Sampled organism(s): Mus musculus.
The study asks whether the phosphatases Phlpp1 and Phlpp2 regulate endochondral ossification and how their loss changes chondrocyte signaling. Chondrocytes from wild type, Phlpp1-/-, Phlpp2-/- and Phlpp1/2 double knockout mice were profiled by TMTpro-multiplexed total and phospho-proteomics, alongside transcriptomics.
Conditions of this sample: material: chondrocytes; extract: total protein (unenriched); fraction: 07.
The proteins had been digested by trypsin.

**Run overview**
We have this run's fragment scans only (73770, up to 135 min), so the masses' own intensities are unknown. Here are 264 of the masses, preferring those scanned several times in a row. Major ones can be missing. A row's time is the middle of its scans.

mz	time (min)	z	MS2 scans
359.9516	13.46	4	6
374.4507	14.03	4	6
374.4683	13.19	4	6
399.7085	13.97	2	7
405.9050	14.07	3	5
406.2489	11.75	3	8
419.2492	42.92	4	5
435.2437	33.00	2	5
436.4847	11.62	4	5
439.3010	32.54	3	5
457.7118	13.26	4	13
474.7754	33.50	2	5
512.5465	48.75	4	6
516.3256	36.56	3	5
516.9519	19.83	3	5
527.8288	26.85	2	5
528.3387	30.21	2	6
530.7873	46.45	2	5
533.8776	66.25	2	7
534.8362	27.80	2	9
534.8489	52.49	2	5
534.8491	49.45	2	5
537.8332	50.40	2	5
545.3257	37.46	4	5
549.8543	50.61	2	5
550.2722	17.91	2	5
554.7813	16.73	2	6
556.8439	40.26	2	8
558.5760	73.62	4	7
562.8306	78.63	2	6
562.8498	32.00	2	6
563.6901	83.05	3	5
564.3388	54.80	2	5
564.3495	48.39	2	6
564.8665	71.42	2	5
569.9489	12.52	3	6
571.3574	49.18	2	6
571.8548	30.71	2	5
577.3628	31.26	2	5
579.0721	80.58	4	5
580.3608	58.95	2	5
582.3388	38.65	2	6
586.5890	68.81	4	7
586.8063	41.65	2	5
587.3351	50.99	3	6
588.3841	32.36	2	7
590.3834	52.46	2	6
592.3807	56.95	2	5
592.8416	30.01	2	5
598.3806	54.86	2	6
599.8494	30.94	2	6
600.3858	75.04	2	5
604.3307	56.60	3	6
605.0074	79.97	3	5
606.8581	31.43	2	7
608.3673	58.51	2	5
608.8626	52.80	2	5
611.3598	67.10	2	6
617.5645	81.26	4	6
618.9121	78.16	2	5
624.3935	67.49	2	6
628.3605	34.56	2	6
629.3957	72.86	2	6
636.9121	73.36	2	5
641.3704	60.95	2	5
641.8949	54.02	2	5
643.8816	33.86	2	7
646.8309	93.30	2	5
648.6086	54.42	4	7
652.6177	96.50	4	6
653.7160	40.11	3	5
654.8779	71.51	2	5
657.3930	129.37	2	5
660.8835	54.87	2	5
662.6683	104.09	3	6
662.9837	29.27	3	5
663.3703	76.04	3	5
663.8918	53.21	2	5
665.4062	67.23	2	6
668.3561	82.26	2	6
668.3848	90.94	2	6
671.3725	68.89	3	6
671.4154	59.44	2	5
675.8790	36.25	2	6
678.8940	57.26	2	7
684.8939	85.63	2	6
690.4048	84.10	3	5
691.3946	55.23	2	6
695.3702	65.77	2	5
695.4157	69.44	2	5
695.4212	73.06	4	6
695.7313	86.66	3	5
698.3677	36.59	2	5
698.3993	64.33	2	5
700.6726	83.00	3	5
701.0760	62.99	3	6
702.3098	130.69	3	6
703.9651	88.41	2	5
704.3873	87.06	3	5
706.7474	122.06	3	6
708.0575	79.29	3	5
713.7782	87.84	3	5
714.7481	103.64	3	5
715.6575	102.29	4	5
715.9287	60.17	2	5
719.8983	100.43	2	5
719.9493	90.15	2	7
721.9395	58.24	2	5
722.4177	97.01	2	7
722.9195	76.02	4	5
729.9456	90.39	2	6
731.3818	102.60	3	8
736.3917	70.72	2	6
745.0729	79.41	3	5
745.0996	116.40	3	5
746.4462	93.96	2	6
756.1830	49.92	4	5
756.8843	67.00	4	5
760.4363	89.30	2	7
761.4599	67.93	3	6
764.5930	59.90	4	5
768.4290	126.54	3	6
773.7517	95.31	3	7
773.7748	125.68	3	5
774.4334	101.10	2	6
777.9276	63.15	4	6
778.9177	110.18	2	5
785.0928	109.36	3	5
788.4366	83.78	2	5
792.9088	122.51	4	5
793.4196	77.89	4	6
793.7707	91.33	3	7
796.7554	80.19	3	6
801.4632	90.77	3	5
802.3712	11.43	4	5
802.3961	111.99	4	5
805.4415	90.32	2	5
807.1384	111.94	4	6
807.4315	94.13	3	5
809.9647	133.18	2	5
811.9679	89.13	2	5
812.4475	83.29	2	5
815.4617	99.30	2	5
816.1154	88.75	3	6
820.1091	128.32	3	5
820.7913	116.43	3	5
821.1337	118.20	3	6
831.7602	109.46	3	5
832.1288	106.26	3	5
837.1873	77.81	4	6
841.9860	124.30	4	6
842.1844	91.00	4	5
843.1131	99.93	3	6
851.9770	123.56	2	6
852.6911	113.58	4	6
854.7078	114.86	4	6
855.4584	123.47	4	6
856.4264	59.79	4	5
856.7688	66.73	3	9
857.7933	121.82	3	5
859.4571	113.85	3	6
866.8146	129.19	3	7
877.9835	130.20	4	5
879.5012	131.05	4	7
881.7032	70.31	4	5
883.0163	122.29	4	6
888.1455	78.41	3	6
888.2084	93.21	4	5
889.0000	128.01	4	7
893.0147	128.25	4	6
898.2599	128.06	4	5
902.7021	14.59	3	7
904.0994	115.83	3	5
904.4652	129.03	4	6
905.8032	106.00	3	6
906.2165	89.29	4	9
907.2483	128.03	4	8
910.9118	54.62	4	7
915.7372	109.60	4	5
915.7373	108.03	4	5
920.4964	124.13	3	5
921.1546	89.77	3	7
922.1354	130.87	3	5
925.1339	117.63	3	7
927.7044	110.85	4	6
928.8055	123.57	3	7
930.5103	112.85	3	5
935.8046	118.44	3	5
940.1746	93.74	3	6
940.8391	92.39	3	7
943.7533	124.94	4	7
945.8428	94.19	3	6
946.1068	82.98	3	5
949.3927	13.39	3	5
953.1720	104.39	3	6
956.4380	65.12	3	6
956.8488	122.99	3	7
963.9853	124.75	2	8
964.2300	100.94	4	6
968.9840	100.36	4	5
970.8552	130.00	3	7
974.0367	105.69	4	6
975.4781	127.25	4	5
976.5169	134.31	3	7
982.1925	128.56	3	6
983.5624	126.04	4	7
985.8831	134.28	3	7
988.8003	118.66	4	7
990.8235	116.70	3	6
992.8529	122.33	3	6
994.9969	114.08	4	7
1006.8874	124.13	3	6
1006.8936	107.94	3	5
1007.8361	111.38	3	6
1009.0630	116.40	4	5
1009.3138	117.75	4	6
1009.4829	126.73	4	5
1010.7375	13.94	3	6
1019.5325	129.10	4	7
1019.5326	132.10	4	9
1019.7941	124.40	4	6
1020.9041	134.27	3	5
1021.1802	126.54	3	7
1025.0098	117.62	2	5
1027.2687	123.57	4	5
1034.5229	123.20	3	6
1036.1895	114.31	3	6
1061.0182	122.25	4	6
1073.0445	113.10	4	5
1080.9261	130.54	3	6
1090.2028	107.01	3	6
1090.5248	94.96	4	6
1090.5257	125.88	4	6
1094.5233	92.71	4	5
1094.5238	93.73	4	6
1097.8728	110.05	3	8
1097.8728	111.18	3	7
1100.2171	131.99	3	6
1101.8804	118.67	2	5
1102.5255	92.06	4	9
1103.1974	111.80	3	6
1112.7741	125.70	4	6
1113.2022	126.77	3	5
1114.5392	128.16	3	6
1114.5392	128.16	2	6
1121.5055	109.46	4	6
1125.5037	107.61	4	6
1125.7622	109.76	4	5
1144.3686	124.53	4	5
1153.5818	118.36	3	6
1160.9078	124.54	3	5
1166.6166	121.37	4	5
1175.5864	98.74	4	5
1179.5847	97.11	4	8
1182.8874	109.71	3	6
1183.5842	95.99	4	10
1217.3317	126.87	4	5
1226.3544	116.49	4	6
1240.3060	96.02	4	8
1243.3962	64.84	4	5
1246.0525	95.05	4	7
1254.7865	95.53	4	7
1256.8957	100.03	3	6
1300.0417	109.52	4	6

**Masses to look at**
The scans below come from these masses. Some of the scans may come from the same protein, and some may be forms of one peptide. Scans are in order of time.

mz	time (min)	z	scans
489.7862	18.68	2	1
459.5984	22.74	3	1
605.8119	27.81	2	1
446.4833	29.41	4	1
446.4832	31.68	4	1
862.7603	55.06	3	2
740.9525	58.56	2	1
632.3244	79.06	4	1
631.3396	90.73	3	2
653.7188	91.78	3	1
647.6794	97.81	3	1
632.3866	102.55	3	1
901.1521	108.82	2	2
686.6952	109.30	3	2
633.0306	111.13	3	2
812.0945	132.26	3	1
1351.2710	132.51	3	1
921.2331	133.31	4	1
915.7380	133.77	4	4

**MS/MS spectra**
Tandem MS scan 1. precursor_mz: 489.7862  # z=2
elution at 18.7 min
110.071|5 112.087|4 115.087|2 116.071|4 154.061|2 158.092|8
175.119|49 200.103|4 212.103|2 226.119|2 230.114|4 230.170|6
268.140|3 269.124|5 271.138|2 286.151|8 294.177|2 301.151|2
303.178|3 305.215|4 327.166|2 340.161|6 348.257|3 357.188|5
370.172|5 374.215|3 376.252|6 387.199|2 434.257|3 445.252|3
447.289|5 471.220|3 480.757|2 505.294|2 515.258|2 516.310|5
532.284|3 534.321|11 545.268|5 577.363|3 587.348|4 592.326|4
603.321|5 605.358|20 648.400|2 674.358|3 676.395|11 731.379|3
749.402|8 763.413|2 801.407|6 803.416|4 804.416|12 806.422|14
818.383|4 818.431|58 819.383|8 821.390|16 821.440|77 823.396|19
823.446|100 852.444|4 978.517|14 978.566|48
Peak identities: 175.119 y1+; 303.178 y2+; 374.215 y3+; 445.252 y4+; 532.284 y5+; 603.321 y6+; 376.252 b1+; 447.289 b2+; 534.321 b3+; 605.358 b4+; 676.395 b5+; 158.092 y1-NH3+; 286.151 y2-NH3+; 357.188 y3-NH3+; 515.258 y5-NH3+; 516.310 b3-H2O+; 587.348 b4-H2O+; 348.257 a1+; 577.363 a4+; 648.400 a5+; 978.566 prec+; 212.103 internal ASA-H2O; 230.114 internal ASA; 271.138 internal AAQ; 301.151 internal ASAA; 112.087 imm R-NH3; 305.215 intact tag
Proposed peptides:
- [TMTpro]-AASAAQR (confidence 0.99)
Source protein: Talin-1 (Tln1, P26039)

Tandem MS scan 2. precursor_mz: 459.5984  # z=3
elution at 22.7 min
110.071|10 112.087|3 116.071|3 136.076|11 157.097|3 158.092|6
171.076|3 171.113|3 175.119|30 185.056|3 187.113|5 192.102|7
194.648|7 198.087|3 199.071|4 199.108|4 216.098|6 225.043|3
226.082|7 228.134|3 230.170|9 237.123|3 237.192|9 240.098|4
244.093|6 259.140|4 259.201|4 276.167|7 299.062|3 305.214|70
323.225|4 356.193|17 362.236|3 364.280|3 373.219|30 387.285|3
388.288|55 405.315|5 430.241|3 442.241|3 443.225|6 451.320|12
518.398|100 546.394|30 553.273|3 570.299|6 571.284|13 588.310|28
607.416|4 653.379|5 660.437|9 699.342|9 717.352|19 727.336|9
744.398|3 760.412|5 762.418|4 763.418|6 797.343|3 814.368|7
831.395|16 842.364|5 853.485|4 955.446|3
Peak identities: 175.119 y1+; 276.167 y2+; 373.219 y3+; 187.113 y3++; 588.310 y5+; 717.352 y6+; 831.395 y7+; 546.394 b2+; 660.437 b3+; 158.092 y1-NH3+; 259.140 y2-NH3+; 356.193 y3-NH3+; 442.241 y4-H2O+; 443.225 y4-NH3+; 570.299 y5-H2O+; 571.284 y5-NH3+; 699.342 y6-H2O+; 814.368 y7-NH3+; 405.315 a1+; 518.398 a2+; 171.113 internal PT-CO; 198.087 internal QS-H2O; 199.108 internal PT; 216.098 internal QS; 226.082 internal NE-H2O; 228.134 internal LN; 244.093 internal NE; 112.087 imm R-NH3; 305.214 intact tag
Proposed peptides:
- K[TMTpro]LNEQSPTR (confidence 0.85)
- [TMTpro]-KLNEQSPTR (confidence 0.05)
Positional isomers that this scan does not fully resolve.
Source protein: Vesicle-trafficking protein SEC22b (Sec22b, O08547)

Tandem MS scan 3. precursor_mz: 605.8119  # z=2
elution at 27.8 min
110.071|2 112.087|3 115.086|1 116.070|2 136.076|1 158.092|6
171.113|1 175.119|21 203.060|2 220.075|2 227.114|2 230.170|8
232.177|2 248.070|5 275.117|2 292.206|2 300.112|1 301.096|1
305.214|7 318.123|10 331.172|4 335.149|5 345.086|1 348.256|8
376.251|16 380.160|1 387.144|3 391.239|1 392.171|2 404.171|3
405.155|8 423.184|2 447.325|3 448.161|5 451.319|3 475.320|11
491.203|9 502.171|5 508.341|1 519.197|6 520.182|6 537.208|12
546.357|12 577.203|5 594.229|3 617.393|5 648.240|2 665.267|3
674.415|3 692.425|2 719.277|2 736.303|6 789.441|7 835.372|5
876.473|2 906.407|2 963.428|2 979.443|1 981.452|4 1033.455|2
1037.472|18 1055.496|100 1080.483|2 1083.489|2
Peak identities: 175.119 y1+; 335.149 y2+; 537.208 y4+; 594.229 y5+; 665.267 y6+; 736.303 y7+; 835.372 y8+; 376.251 b1+; 475.320 b2+; 546.357 b3+; 617.393 b4+; 674.415 b5+; 789.441 b6+; 876.473 b7+; 158.092 y1-NH3+; 318.123 y2-NH3+; 404.171 y3-H2O+; 405.155 y3-NH3+; 519.197 y4-H2O+; 520.182 y4-NH3+; 577.203 y5-NH3+; 648.240 y6-NH3+; 719.277 y7-NH3+; 348.256 a1+; 447.325 a2+; 171.113 internal VA; 220.075 internal SC[Carbamidomethyl]-CO; 248.070 internal SC[Carbamidomethyl]; 112.087 imm R-NH3; 305.214 intact tag
Proposed peptides:
- [TMTpro]-AVAAGN[Deamidated]SC[Carbamidomethyl]R (confidence 0.99)
Source protein: Talin-1 (Tln1, P26039) (or a close relative)

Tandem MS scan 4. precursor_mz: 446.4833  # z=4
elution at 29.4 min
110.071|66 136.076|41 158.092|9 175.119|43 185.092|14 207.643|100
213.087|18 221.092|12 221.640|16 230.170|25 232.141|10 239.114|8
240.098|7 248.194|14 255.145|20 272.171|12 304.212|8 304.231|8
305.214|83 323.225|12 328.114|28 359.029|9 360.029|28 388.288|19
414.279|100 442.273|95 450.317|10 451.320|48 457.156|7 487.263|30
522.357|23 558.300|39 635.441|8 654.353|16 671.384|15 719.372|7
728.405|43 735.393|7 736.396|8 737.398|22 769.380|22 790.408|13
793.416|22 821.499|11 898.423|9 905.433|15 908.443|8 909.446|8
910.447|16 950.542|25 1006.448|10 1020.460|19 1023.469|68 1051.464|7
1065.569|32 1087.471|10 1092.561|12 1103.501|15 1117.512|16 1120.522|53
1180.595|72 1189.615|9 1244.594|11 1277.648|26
Peak identities: 175.119 y1+; 304.212 y2++; 1244.594 y7+; 442.273 b1+; 221.640 b1++; 654.353 b3+; 769.380 b4+; 898.423 b5+; 158.092 y1-NH3+; 821.499 y4-CH4SO+; 950.542 y5-CH4SO+; 1065.569 y6-CH4SO+; 1180.595 y7-CH4SO+; 1277.648 y8-CH4SO+; 414.279 a1+; 328.114 internal PDD; 457.156 internal PDDE; 110.071 imm H; 305.214 intact tag
Proposed peptides:
- [TMTpro]-HPDDEM[Oxidation]MK[TMTpro]R (confidence 0.60)
- [TMTpro]-HPDDEMM[Oxidation]K[TMTpro]R (confidence 0.40)
Positional isomers that this scan does not fully resolve.
Source protein: Cartilage-associated protein (Crtap, Q9CYD3)

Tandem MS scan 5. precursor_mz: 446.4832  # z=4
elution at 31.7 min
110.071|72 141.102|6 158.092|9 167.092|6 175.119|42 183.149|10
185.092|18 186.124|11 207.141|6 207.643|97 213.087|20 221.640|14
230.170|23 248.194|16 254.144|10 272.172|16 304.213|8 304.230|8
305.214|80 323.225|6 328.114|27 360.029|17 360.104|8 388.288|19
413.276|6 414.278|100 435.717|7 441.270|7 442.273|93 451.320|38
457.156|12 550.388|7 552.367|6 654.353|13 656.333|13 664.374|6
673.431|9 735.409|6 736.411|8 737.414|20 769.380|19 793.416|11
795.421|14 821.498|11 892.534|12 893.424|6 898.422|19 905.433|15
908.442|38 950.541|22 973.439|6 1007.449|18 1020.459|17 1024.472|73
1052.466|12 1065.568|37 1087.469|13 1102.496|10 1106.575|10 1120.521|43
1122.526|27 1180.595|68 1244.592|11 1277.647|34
Peak identities: 175.119 y1+; 304.213 y2++; 1244.592 y7+; 442.273 b1+; 221.640 b1++; 654.353 b3+; 769.380 b4+; 898.422 b5+; 158.092 y1-NH3+; 821.498 y4-CH4SO+; 950.541 y5-CH4SO+; 1065.568 y6-CH4SO+; 1180.595 y7-CH4SO+; 1277.647 y8-CH4SO+; 414.278 a1+; 328.114 internal PDD; 360.104 internal DDE; 457.156 internal PDDE; 110.071 imm H; 305.214 intact tag
Proposed peptides:
- [TMTpro]-HPDDEM[Oxidation]MK[TMTpro]R (confidence 0.55)
- [TMTpro]-HPDDEMM[Oxidation]K[TMTpro]R (confidence 0.45)
Positional isomers that this scan does not fully resolve.
Source protein: Cartilage-associated protein (Crtap, Q9CYD3)

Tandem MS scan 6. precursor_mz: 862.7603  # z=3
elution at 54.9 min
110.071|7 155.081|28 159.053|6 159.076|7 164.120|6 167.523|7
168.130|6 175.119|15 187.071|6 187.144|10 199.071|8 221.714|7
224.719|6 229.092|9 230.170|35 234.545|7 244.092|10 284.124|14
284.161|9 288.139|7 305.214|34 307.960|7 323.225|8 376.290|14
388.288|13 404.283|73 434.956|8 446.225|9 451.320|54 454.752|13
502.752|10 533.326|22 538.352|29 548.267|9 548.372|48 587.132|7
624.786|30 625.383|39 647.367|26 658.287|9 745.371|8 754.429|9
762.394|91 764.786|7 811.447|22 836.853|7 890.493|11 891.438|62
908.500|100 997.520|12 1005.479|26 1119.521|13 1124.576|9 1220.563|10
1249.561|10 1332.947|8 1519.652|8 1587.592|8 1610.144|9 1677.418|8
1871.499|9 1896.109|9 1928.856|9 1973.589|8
Peak identities: 451.320 y1+; 538.352 y2+; 625.383 y3+; 754.429 y4+; 811.447 y5+; 908.500 y6+; 454.752 y6++; 1124.576 y8+; 404.283 b1+; 533.326 b2+; 647.367 b3+; 762.394 b4+; 891.438 b5+; 1005.479 b6+; 1119.521 b7+; 890.493 y6-H2O+; 745.371 b4-NH3+; 376.290 a1+; 155.081 internal PG; 159.076 internal GE-CO; 187.071 internal GE; 229.092 internal NN; 244.092 internal EN; 284.124 internal EPG; 305.214 intact tag
Proposed peptides:
- [TMTpro]-VENDENNETLSEPGESSK[TMTpro] (confidence 0.99)
Source protein: Swi5-dependent recombination DNA repair protein 1 homolog (Sfr1, Q8BP27)

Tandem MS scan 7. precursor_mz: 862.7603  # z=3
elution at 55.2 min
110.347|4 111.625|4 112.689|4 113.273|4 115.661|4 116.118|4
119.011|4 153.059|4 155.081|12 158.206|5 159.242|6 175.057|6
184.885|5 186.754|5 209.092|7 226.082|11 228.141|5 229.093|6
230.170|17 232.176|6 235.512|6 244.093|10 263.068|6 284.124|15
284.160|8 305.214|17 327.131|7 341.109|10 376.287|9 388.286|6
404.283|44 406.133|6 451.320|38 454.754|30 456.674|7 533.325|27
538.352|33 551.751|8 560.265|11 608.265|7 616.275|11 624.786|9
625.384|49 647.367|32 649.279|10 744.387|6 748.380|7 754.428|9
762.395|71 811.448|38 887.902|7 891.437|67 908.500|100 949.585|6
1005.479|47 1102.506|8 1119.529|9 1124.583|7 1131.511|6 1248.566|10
Same precursor as scan 6 and at about the same time. Shared peaks include scan 6's y1+, y2+, y3+, y4+, y5+, y6+, y6++ and y8+.
Peak identities: 451.320 y1+; 538.352 y2+; 625.384 y3+; 754.428 y4+; 811.448 y5+; 908.500 y6+; 454.754 y6++; 1124.583 y8+; 404.283 b1+; 533.325 b2+; 647.367 b3+; 762.395 b4+; 891.437 b5+; 1005.479 b6+; 1119.529 b7+; 1248.566 b8+; 744.387 b4-H2O+; 1102.506 b7-NH3+; 376.287 a1+; 155.081 internal PG; 226.082 internal EN-H2O; 229.093 internal NN; 244.093 internal EN; 284.124 internal EPG; 305.214 intact tag
Proposed peptides:
- [TMTpro]-VENDENNETLSEPGESSK[TMTpro] (confidence 0.99)
Source protein: Swi5-dependent recombination DNA repair protein 1 homolog (Sfr1, Q8BP27)

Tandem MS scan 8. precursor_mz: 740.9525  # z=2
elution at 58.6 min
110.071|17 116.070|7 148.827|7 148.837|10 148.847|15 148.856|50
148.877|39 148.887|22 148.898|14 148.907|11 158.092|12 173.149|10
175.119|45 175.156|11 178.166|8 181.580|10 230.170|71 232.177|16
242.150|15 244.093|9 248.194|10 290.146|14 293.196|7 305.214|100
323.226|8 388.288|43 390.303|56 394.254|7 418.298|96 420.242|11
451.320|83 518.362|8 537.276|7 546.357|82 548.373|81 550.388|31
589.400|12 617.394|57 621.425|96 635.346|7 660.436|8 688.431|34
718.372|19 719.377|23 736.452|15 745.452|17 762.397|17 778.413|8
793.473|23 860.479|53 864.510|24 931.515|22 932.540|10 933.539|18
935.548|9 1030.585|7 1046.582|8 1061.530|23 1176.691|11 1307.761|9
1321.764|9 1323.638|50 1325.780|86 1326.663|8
Peak identities: 451.320 y1+; 550.388 y2+; 621.425 y3+; 736.452 y4+; 793.473 y5+; 864.510 y6+; 935.548 y7+; 418.298 b1+; 546.357 b2+; 617.394 b3+; 688.431 b4+; 745.452 b5+; 860.479 b6+; 931.515 b7+; 1030.585 b8+; 1046.582 y8-NH3+; 390.303 a1+; 518.362 a2+; 589.400 a3+; 660.436 a4+; 244.093 internal AGN[Deamidated]; 305.214 intact tag
Proposed peptides:
- [TMTpro]-LQAAGN[Deamidated]AVK[TMTpro] (confidence 0.99)
Source protein: Talin-1 (Tln1, P26039)

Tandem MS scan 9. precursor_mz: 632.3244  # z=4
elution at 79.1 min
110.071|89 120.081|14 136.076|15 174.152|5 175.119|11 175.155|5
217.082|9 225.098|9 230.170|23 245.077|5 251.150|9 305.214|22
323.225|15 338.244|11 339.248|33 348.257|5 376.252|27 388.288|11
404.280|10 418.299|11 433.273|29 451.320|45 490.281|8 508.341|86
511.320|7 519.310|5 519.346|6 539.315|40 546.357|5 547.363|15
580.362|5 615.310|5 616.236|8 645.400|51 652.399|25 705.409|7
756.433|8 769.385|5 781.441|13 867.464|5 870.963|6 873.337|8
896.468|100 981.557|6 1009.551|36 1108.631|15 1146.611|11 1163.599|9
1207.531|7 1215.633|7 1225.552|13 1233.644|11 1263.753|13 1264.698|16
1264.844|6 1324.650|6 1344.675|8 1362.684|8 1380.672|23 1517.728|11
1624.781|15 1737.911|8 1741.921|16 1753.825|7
Peak identities: 451.320 y1+; 508.341 y2+; 645.400 y3+; 1380.672 y9+; 1517.728 y10+; 376.252 b1+; 539.315 b2+; 652.399 b3+; 781.441 b4+; 896.468 b5+; 1009.551 b6+; 1146.611 b7+; 1233.644 b8+; 1362.684 b9+; 1624.781 b11+; 1753.825 b12+; 756.433 y4-NH3+; 1215.633 b8-H2O+; 1344.675 b9-H2O+; 348.257 a1+; 511.320 a2+; 981.557 a6+; 217.082 internal SE; 225.098 internal HS; 245.077 internal ED; 251.150 internal LH; 110.071 imm H; 120.081 imm F; 136.076 imm Y; 305.214 intact tag
Proposed peptides:
- [TMTpro]-AYLEDLHSEFDEQHGK[TMTpro] (confidence 0.99)
Source protein: Vesicle-trafficking protein SEC22b (Sec22b, O08547)

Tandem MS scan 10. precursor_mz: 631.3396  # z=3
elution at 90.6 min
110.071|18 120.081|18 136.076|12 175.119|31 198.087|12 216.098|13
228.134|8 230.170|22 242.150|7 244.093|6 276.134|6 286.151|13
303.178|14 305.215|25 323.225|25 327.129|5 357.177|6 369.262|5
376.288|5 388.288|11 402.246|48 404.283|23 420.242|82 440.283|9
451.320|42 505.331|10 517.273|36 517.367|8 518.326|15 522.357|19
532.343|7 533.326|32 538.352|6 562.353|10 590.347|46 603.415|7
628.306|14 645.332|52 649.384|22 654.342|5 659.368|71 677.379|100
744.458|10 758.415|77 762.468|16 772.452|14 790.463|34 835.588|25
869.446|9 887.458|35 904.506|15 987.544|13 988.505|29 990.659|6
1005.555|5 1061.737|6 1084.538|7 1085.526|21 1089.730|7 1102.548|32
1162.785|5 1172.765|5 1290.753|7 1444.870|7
Peak identities: 175.119 y1+; 303.178 y2+; 402.246 y3+; 517.273 y4+; 645.332 y5+; 758.415 y6+; 887.458 y7+; 988.505 y8+; 1102.548 y9+; 420.242 b1+; 533.326 b2+; 590.347 b3+; 677.379 b4+; 790.463 b5+; 904.506 b6+; 1005.555 b7+; 286.151 y2-NH3+; 628.306 y5-NH3+; 869.446 y7-H2O+; 1084.538 y9-H2O+; 1085.526 y9-NH3+; 659.368 b4-H2O+; 772.452 b5-H2O+; 987.544 b7-H2O+; 505.331 a2+; 562.353 a3+; 649.384 a4+; 762.468 a5+; 198.087 internal NT-H2O; 216.098 internal NT; 228.134 internal IN; 242.150 internal LQ; 244.093 internal QD; 357.177 internal LQD; 305.215 intact tag
Proposed peptides:
- [TMTpro]-N[Deamidated]LGSINTELQDVQR (confidence 0.99)
Source protein: Vesicle-trafficking protein SEC22b (Sec22b, O08547)

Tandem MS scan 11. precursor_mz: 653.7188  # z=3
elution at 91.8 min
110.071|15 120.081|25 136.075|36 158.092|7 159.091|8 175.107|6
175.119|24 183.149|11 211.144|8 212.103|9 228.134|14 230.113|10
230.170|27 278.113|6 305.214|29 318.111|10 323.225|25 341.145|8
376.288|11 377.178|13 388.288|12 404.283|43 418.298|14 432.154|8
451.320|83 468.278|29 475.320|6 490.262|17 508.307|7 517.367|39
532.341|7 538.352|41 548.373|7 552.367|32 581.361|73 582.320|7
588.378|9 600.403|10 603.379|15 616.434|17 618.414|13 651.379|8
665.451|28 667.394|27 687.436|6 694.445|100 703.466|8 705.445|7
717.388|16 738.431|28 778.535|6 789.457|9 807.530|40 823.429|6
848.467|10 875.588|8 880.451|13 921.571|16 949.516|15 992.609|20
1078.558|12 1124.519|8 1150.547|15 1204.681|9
Peak identities: 451.320 y1+; 538.352 y2+; 667.394 y3+; 738.431 y4+; 468.278 b1+; 581.361 b2+; 694.445 b3+; 807.530 b4+; 921.571 b5+; 992.609 b6+; 1204.681 b8-NH3+; 212.103 internal TQ-H2O; 228.134 internal LN; 230.113 internal TQ; 136.075 imm Y; 305.214 intact tag
Proposed peptides:
- [TMTpro]-YLILNATQAESK[TMTpro] (confidence 0.99)
Source protein: 14-3-3 protein beta/alpha (Ywhab, Q9CQV8)

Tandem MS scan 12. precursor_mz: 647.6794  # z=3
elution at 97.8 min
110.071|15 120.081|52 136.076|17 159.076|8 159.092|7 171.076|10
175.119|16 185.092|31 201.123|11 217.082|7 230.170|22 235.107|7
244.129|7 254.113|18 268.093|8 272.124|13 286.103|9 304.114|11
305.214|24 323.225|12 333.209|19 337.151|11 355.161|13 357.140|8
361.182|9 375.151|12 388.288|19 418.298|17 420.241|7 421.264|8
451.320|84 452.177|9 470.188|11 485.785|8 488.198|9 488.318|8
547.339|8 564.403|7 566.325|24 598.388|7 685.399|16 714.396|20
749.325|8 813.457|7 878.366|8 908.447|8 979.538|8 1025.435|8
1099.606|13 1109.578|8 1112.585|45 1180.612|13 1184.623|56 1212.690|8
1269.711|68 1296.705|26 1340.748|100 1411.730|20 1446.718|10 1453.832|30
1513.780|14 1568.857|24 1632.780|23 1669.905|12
Peak identities: 451.320 y1+; 421.264 y4++; 485.785 y5++; 1099.606 y6+; 1212.690 y7+; 1269.711 y8+; 1340.748 y9+; 1453.832 y10+; 1568.857 y11+; 1669.905 y12+; 185.092 b2+; 272.124 b3+; 488.198 b5+; 254.113 b3-H2O+; 355.161 b4-H2O+; 470.188 b5-H2O+; 244.129 a3+; 159.076 internal AS; 217.082 internal TD; 235.107 internal SF; 286.103 internal STD-H2O; 304.114 internal STD; 375.151 internal ASTD; 120.081 imm F; 305.214 intact tag
Proposed peptides:
- [Acetyl]-AASTDIAGLEESFRK[TMTpro] (confidence 0.98)
Source protein: Tubulin polymerization-promoting protein family member 3 (Tppp3, Q9CRB6)

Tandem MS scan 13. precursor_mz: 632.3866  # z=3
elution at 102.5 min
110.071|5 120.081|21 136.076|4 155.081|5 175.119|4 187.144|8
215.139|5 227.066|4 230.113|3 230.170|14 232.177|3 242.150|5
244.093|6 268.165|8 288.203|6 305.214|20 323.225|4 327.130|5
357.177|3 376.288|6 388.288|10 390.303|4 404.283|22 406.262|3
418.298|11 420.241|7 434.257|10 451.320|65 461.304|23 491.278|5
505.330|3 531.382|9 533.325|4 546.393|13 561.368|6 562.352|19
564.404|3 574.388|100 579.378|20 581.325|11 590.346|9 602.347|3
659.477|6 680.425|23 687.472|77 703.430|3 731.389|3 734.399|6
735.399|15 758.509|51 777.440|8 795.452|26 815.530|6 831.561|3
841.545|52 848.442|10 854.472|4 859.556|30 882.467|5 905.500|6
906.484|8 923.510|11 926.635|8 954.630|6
Peak identities: 451.320 y1+; 579.378 y2+; 680.425 y3+; 795.452 y4+; 923.510 y5+; 404.283 b1+; 461.304 b2+; 574.388 b3+; 687.472 b4+; 758.509 b5+; 859.556 b6+; 561.368 y2-H2O+; 562.352 y2-NH3+; 777.440 y4-H2O+; 905.500 y5-H2O+; 906.484 y5-NH3+; 841.545 b6-H2O+; 954.630 b7-H2O+; 376.288 a1+; 546.393 a3+; 659.477 a4+; 831.561 a6+; 187.144 internal TL-CO; 215.139 internal TL; 230.113 internal TQ; 242.150 internal LQ; 244.093 internal QD; 357.177 internal LQD; 305.214 intact tag
Proposed peptides:
- [TMTpro]-VGLLATLQDTQK[TMTpro] (confidence 0.99)
Source protein: Protein bicaudal D homolog 2 (Bicd2, Q921C5)

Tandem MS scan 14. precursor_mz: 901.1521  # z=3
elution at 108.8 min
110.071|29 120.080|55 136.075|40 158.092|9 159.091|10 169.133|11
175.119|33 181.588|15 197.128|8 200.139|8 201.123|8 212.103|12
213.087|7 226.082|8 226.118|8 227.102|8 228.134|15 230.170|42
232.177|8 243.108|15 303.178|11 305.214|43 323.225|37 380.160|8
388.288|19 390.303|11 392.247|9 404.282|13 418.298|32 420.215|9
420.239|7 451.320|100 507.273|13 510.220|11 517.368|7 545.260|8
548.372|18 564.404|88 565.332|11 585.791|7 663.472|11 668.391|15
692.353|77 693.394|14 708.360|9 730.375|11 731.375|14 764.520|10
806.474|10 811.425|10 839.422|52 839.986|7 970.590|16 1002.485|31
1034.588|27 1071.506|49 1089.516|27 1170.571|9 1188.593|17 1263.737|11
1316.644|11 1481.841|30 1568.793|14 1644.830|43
Peak identities: 451.320 y1+; 564.404 y2+; 1568.793 y12+; 418.298 b1+; 565.332 b2+; 693.394 b3+; 806.474 b4+; 1034.588 b6+; 970.590 b6-CH4SO+; 390.303 a1+; 510.220 internal PPGEE; 136.075 imm Y; 305.214 intact tag
Proposed peptides:
- [TMTpro]-IM[Oxidation]QLLDVPPGEESGGYMIK[TMTpro] (confidence 0.90)
Source protein: Phenylalanine--tRNA ligase beta subunit (Farsb, Q9WUA2)

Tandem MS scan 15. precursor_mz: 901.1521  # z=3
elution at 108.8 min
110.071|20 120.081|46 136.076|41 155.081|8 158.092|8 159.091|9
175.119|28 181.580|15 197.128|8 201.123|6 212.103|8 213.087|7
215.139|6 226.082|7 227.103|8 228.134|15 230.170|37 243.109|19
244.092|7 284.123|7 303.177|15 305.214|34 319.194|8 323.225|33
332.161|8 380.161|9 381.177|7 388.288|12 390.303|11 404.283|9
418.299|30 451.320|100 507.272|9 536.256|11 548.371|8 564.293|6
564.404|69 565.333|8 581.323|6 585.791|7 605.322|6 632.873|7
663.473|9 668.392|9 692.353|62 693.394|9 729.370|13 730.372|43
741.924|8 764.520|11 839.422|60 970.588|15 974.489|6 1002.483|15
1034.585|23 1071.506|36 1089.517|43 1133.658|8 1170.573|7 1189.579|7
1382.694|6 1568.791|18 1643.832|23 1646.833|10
The same precursor as scan 14 and at about the same time. Shared peaks include that scan's b1+, b2+, b3+, b6+, y1+, y2+ and y12+.
Peak identities: 451.320 y1+; 564.404 y2+; 1568.791 y12+; 418.299 b1+; 565.333 b2+; 693.394 b3+; 1034.585 b6+; 1133.658 b7+; 970.588 b6-CH4SO+; 390.303 a1+; 284.123 internal PGE; 381.177 internal PPGE; 136.076 imm Y; 305.214 intact tag
Proposed peptides:
- [TMTpro]-IM[Oxidation]QLLDVPPGEESGGYMIK[TMTpro] (confidence 0.85)
Source protein: Phenylalanine--tRNA ligase beta subunit (Farsb, Q9WUA2)

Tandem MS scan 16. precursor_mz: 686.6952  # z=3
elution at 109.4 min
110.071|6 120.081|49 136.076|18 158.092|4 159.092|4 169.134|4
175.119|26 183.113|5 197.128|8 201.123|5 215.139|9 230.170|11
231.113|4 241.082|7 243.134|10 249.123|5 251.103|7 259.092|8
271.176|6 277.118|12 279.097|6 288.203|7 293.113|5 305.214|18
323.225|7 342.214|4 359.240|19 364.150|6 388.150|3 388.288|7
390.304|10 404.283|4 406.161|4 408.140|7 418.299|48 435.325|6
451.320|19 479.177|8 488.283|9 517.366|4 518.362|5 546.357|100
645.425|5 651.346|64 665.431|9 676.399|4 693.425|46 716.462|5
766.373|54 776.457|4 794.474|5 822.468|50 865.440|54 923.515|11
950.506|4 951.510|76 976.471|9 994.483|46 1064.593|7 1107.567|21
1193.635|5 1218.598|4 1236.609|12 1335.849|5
Peak identities: 175.119 y1+; 288.203 y2+; 359.240 y3+; 488.283 y4+; 651.346 y5+; 766.373 y6+; 865.440 y7+; 994.483 y8+; 1107.567 y9+; 1236.609 y10+; 418.299 b1+; 546.357 b2+; 693.425 b3+; 822.468 b4+; 951.510 b5+; 1064.593 b6+; 1193.635 b7+; 158.092 y1-NH3+; 271.176 y2-NH3+; 342.214 y3-NH3+; 976.471 y8-H2O+; 1218.598 y10-H2O+; 676.399 b3-NH3+; 390.304 a1+; 518.362 a2+; 665.431 a3+; 794.474 a4+; 923.515 a5+; 215.139 internal EL-CO; 241.082 internal EE-H2O; 243.134 internal EL; 249.123 internal FE-CO; 251.103 internal DY-CO; 259.092 internal EE; 277.118 internal FE; 279.097 internal DY; 293.113 internal YE; 364.150 internal YEA; 388.150 internal FEE-H2O; 406.161 internal FEE; 408.140 internal DYE; 479.177 internal DYEA; 120.081 imm F; 136.076 imm Y; 305.214 intact tag
Proposed peptides:
- [TMTpro]-LQFEELEVDYEAIR (confidence 0.99)
Source protein: Protein bicaudal D homolog 2 (Bicd2, Q921C5)

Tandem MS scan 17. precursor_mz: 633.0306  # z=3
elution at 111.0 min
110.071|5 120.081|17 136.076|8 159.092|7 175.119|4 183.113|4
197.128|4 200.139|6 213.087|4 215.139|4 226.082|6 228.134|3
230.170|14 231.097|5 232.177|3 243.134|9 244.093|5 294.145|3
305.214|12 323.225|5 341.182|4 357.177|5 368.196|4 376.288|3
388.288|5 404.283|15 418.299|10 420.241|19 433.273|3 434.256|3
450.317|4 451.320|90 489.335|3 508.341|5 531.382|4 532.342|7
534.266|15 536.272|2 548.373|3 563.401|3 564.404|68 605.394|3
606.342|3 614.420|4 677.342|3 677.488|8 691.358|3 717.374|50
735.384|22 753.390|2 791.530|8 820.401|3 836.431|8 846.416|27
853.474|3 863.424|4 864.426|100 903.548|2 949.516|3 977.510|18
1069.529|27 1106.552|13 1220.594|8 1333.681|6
Peak identities: 451.320 y1+; 564.404 y2+; 677.488 y3+; 791.530 y4+; 420.241 b1+; 735.384 b4+; 864.426 b5+; 977.510 b6+; 1106.552 b7+; 1220.594 b8+; 1333.681 b9+; 903.548 y5-NH3+; 717.374 b4-H2O+; 846.416 b5-H2O+; 606.342 a3+; 836.431 a5+; 949.516 a6+; 200.139 internal NL-CO; 213.087 internal TE-H2O; 215.139 internal EL-CO; 226.082 internal EN-H2O; 228.134 internal NL; 231.097 internal TE; 243.134 internal EL; 244.093 internal EN; 357.177 internal LEN; 305.214 intact tag
Proposed peptides:
- [TMTpro]-N[Deamidated]DVTELENLIK[TMTpro] (confidence 0.99)
Source protein: Swi5-dependent recombination DNA repair protein 1 homolog (Sfr1, Q8BP27)

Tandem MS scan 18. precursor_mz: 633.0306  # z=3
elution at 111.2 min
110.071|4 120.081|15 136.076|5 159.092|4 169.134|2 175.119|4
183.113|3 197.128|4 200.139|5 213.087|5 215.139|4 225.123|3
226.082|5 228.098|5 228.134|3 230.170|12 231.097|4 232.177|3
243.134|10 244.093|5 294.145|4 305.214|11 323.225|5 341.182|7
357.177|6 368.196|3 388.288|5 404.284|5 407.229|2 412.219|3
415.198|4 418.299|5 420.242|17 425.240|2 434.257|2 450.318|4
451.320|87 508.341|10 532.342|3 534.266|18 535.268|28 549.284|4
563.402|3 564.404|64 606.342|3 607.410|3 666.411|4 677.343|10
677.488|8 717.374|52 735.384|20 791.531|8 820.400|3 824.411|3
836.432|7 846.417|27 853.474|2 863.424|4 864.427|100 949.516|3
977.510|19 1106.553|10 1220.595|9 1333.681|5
The same precursor as scan 17 and at about the same time. Shared peaks include scan 17's b6+, b7+, b8+, b9+, y1+, y2+, y3+ and y4+.
Peak identities: 451.320 y1+; 564.404 y2+; 677.488 y3+; 791.531 y4+; 420.242 b1+; 535.268 b2+; 735.384 b4+; 864.427 b5+; 977.510 b6+; 1106.553 b7+; 1220.595 b8+; 1333.681 b9+; 717.374 b4-H2O+; 846.417 b5-H2O+; 606.342 a3+; 836.432 a5+; 949.516 a6+; 200.139 internal NL-CO; 213.087 internal TE-H2O; 215.139 internal EL-CO; 225.123 internal EL-H2O; 226.082 internal EN-H2O; 228.134 internal NL; 231.097 internal TE; 243.134 internal EL; 244.093 internal EN; 357.177 internal LEN; 305.214 intact tag
Proposed peptides:
- [TMTpro]-N[Deamidated]DVTELENLIK[TMTpro] (confidence 0.99)
Source protein: Swi5-dependent recombination DNA repair protein 1 homolog (Sfr1, Q8BP27)

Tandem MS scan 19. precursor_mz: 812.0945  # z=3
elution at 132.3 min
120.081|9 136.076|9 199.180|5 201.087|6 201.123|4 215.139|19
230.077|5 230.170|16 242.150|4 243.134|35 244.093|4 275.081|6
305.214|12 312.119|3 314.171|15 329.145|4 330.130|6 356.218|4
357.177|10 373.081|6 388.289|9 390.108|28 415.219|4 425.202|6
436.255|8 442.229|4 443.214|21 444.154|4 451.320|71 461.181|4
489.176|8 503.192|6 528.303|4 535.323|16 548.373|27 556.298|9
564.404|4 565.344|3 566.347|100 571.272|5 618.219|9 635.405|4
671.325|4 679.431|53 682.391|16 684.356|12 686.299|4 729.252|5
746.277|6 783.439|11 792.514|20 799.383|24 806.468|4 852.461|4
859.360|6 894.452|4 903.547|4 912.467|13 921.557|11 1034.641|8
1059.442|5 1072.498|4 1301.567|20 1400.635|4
Peak identities: 451.320 y1+; 566.347 y2+; 679.431 y3+; 792.514 y4+; 921.557 y5+; 1034.641 y6+; 243.134 b2+; 314.171 b3+; 443.214 b4+; 556.298 b5+; 684.356 b6+; 799.383 b7+; 912.467 b8+; 1072.498 b9+; 1301.567 b11+; 1400.635 b12+; 903.547 y5-H2O+; 425.202 b4-H2O+; 894.452 b8-H2O+; 215.139 a2+; 415.219 a4+; 528.303 a5+; 201.087 internal EA; 230.077 internal ND; 242.150 internal LQ; 244.093 internal QD; 275.081 internal C[Carbamidomethyl]N; 312.119 internal EAE-H2O; 329.145 internal NDV; 330.130 internal EAE; 356.218 internal LEL; 357.177 internal LQD; 390.108 internal C[Carbamidomethyl]ND; 442.229 internal AELQ; 489.176 internal C[Carbamidomethyl]NDV; 503.192 internal DIC[Carbamidomethyl]N; 305.214 intact tag
Proposed peptides:
- IEAELQDIC[Carbamidomethyl]NDVLELLDK[TMTpro] (confidence 0.99)
Source protein: 14-3-3 protein beta/alpha (Ywhab, Q9CQV8)

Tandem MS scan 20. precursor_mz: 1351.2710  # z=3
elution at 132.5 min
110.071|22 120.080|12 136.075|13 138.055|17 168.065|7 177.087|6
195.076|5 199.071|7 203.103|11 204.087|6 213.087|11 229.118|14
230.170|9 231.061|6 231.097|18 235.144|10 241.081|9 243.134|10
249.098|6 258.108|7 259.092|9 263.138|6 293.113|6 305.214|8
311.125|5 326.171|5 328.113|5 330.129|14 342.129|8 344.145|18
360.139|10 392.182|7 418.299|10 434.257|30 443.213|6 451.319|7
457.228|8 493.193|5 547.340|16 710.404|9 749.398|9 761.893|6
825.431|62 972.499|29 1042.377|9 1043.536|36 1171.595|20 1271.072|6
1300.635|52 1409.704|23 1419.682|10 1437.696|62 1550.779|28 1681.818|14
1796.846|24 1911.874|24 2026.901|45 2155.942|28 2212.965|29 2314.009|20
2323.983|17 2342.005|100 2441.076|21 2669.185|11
Peak identities: 177.087 y2+; 434.257 b1+; 547.340 b2+; 710.404 b3+; 825.431 b4+; 972.499 b5+; 1043.536 b6+; 1171.595 b7+; 1300.635 b8+; 1437.696 b9+; 1550.779 b10+; 1681.818 b11+; 1796.846 b12+; 1911.874 b13+; 2026.901 b14+; 2155.942 b15+; 2212.965 b16+; 2342.005 b17+; 2441.076 b18+; 2669.185 b20+; 1419.682 b9-H2O+; 2323.983 b17-H2O+; 1409.704 a9+; 2314.009 a17+; 203.103 internal ET-CO; 213.087 internal ET-H2O; 229.118 internal EV; 231.061 internal DD; 231.097 internal ET; 235.144 internal YV-CO; 241.081 internal EE-H2O; 243.134 internal LE; 258.108 internal QE; 259.092 internal EE; 263.138 internal YV; 293.113 internal EY; 330.129 internal VDD; 342.129 internal ETE-H2O; 344.145 internal DDL; 360.139 internal ETE; 392.182 internal LYD; 443.213 internal VDDL; 457.228 internal EVVE; 493.193 internal YVDD; 110.071 imm H; 120.080 imm F; 136.075 imm Y; 305.214 intact tag
Proposed peptides:
- [TMTpro]-ELYDFAQEHLMDDDEGEVVEYVDDLLETEESA (confidence 0.99)
Source protein: Cartilage-associated protein (Crtap, Q9CYD3)

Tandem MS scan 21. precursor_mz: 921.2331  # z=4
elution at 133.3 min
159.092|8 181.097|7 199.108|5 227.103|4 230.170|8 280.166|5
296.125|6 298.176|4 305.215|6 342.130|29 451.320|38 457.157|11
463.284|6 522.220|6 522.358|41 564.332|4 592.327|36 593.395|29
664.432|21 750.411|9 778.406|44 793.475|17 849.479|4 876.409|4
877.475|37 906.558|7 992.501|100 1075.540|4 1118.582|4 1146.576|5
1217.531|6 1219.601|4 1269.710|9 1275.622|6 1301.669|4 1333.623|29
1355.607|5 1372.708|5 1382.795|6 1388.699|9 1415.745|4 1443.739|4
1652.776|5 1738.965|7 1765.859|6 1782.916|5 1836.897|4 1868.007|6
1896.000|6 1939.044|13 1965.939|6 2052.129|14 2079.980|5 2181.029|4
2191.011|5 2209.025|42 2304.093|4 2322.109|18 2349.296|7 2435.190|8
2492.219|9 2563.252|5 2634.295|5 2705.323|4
Peak identities: 451.320 y1+; 522.358 y2+; 593.395 y3+; 664.432 y4+; 793.475 y5+; 906.558 y6+; 1868.007 y16+; 1939.044 y17+; 2052.129 y18+; 2349.296 y21+; 463.284 b2+; 592.327 b3+; 778.406 b4+; 877.475 b5+; 992.501 b6+; 1333.623 b9+; 1965.939 b15+; 2079.980 b16+; 2209.025 b17+; 2322.109 b18+; 2435.190 b19+; 2492.219 b20+; 2563.252 b21+; 2634.295 b22+; 2705.323 b23+; 2191.011 b17-H2O+; 2304.093 b18-H2O+; 564.332 a3+; 750.411 a4+; 849.479 a5+; 2181.029 a17+; 181.097 internal PT-H2O; 199.108 internal PT; 227.103 internal PE; 280.166 internal PTV-H2O; 298.176 internal PTV; 342.130 internal DPE; 457.157 internal DPED; 159.092 imm W; 305.215 intact tag
Proposed peptides:
- [TMTpro]-GTEWVDPEDPTVIAENELLGAAAAIEAAAK[TMTpro] plus a sodium ion in place of a proton (+21.982 Da), site not determined (confidence 0.90)
Source protein: Talin-1 (Tln1, P26039)

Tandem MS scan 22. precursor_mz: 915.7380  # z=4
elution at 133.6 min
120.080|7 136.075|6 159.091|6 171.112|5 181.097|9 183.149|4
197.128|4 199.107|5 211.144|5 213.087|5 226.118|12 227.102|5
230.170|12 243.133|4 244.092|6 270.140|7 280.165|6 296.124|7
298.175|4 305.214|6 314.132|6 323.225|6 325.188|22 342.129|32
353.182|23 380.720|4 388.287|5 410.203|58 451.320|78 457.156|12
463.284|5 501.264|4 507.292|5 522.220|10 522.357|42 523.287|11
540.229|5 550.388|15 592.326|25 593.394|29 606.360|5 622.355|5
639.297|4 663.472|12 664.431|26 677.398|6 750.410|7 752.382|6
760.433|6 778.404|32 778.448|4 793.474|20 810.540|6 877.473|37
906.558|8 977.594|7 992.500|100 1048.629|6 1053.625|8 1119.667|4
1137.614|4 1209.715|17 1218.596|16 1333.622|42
Compared with scan 21, the neutral mass is about 21.98 Da lighter. Recurring here: that scan's b6+, b9+, y1+, y2+, y3+, y4+, y5+ and y6+.
Peak identities: 451.320 y1+; 522.357 y2+; 593.394 y3+; 664.431 y4+; 793.474 y5+; 906.558 y6+; 977.594 y7+; 1048.629 y8+; 1119.667 y9+; 463.284 b2+; 592.326 b3+; 778.404 b4+; 877.473 b5+; 992.500 b6+; 1218.596 b8+; 1333.622 b9+; 750.410 a4+; 171.112 internal LG; 181.097 internal PT-H2O; 199.107 internal PT; 213.087 internal DP; 227.102 internal PE; 243.133 internal EL; 244.092 internal EN; 280.165 internal PTV-H2O; 298.175 internal PTV; 342.129 internal DPE; 457.156 internal DPED; 540.229 internal PEDPT; 639.297 internal PEDPTV; 159.091 imm W; 305.214 intact tag
Proposed peptides:
- [TMTpro]-GTEWVDPEDPTVIAENELLGAAAAIEAAAK[TMTpro] (confidence 0.99)
Source protein: Talin-1 (Tln1, P26039)

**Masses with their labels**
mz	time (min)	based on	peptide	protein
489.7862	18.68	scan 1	[TMTpro]-AASAAQR	Tln1
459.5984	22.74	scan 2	K[TMTpro]LNEQSPTR (site uncertain)	Sec22b
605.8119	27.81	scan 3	[TMTpro]-AVAAGN[Deamidated]SC[Carbamidomethyl]R	Tln1 (or a close relative)
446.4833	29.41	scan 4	[TMTpro]-HPDDEM[Oxidation]MK[TMTpro]R (site uncertain)	Crtap
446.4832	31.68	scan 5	[TMTpro]-HPDDEM[Oxidation]MK[TMTpro]R (site uncertain)	Crtap
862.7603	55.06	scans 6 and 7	[TMTpro]-VENDENNETLSEPGESSK[TMTpro]	Sfr1
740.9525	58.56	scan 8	[TMTpro]-LQAAGN[Deamidated]AVK[TMTpro]	Tln1
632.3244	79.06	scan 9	[TMTpro]-AYLEDLHSEFDEQHGK[TMTpro]	Sec22b
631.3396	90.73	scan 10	[TMTpro]-N[Deamidated]LGSINTELQDVQR	Sec22b
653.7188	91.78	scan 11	[TMTpro]-YLILNATQAESK[TMTpro]	Ywhab
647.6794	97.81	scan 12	[Acetyl]-AASTDIAGLEESFRK[TMTpro]	Tppp3
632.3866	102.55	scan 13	[TMTpro]-VGLLATLQDTQK[TMTpro]	Bicd2
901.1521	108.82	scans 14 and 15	[TMTpro]-IM[Oxidation]QLLDVPPGEESGGYMIK[TMTpro]	Farsb
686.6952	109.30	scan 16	[TMTpro]-LQFEELEVDYEAIR	Bicd2
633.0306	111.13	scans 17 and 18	[TMTpro]-N[Deamidated]DVTELENLIK[TMTpro]	Sfr1
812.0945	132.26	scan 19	IEAELQDIC[Carbamidomethyl]NDVLELLDK[TMTpro]	Ywhab
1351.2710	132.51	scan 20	[TMTpro]-ELYDFAQEHLMDDDEGEVVEYVDDLLETEESA	Crtap
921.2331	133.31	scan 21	[TMTpro]-GTEWVDPEDPTVIAENELLGAAAAIEAAAK[TMTpro] with a sodium ion in place of a proton (+21.982 Da); the site is not settled	Tln1
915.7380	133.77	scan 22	[TMTpro]-GTEWVDPEDPTVIAENELLGAAAAIEAAAK[TMTpro]	Tln1

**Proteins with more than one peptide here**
- Scans 1, 3, 8, 21 and 22: 4 peptides of Talin-1 (Tln1, P26039). These scans cover residues 2189-2197, 2292-2321, 2362-2368 and 2456-2464 of its 2541 residues. 1 of the peptides could also come from a close relative.
- Scans 2, 9 and 10: 3 peptides of Vesicle-trafficking protein SEC22b (Sec22b, O08547). These scans cover residues 43-51, 86-101 and 134-147 of its 215 residues.
- Scans 4, 5 and 20: 2 peptides of Cartilage-associated protein (Crtap, Q9CYD3). These scans cover residues 174-182 and 369-400 of its 400 residues.
- Scans 6, 7, 17 and 18: 2 peptides of Swi5-dependent recombination DNA repair protein 1 homolog (Sfr1, Q8BP27). These scans cover residues 153-170 and 256-266 of its 319 residues.
- Scans 11 and 19: 2 peptides of 14-3-3 protein beta/alpha (Ywhab, Q9CQV8). These scans cover residues 88-117 of its 246 residues.
- Scans 13 and 16: 2 peptides of Protein bicaudal D homolog 2 (Bicd2, Q921C5). These scans cover residues 59-72 and 362-373 of its 820 residues.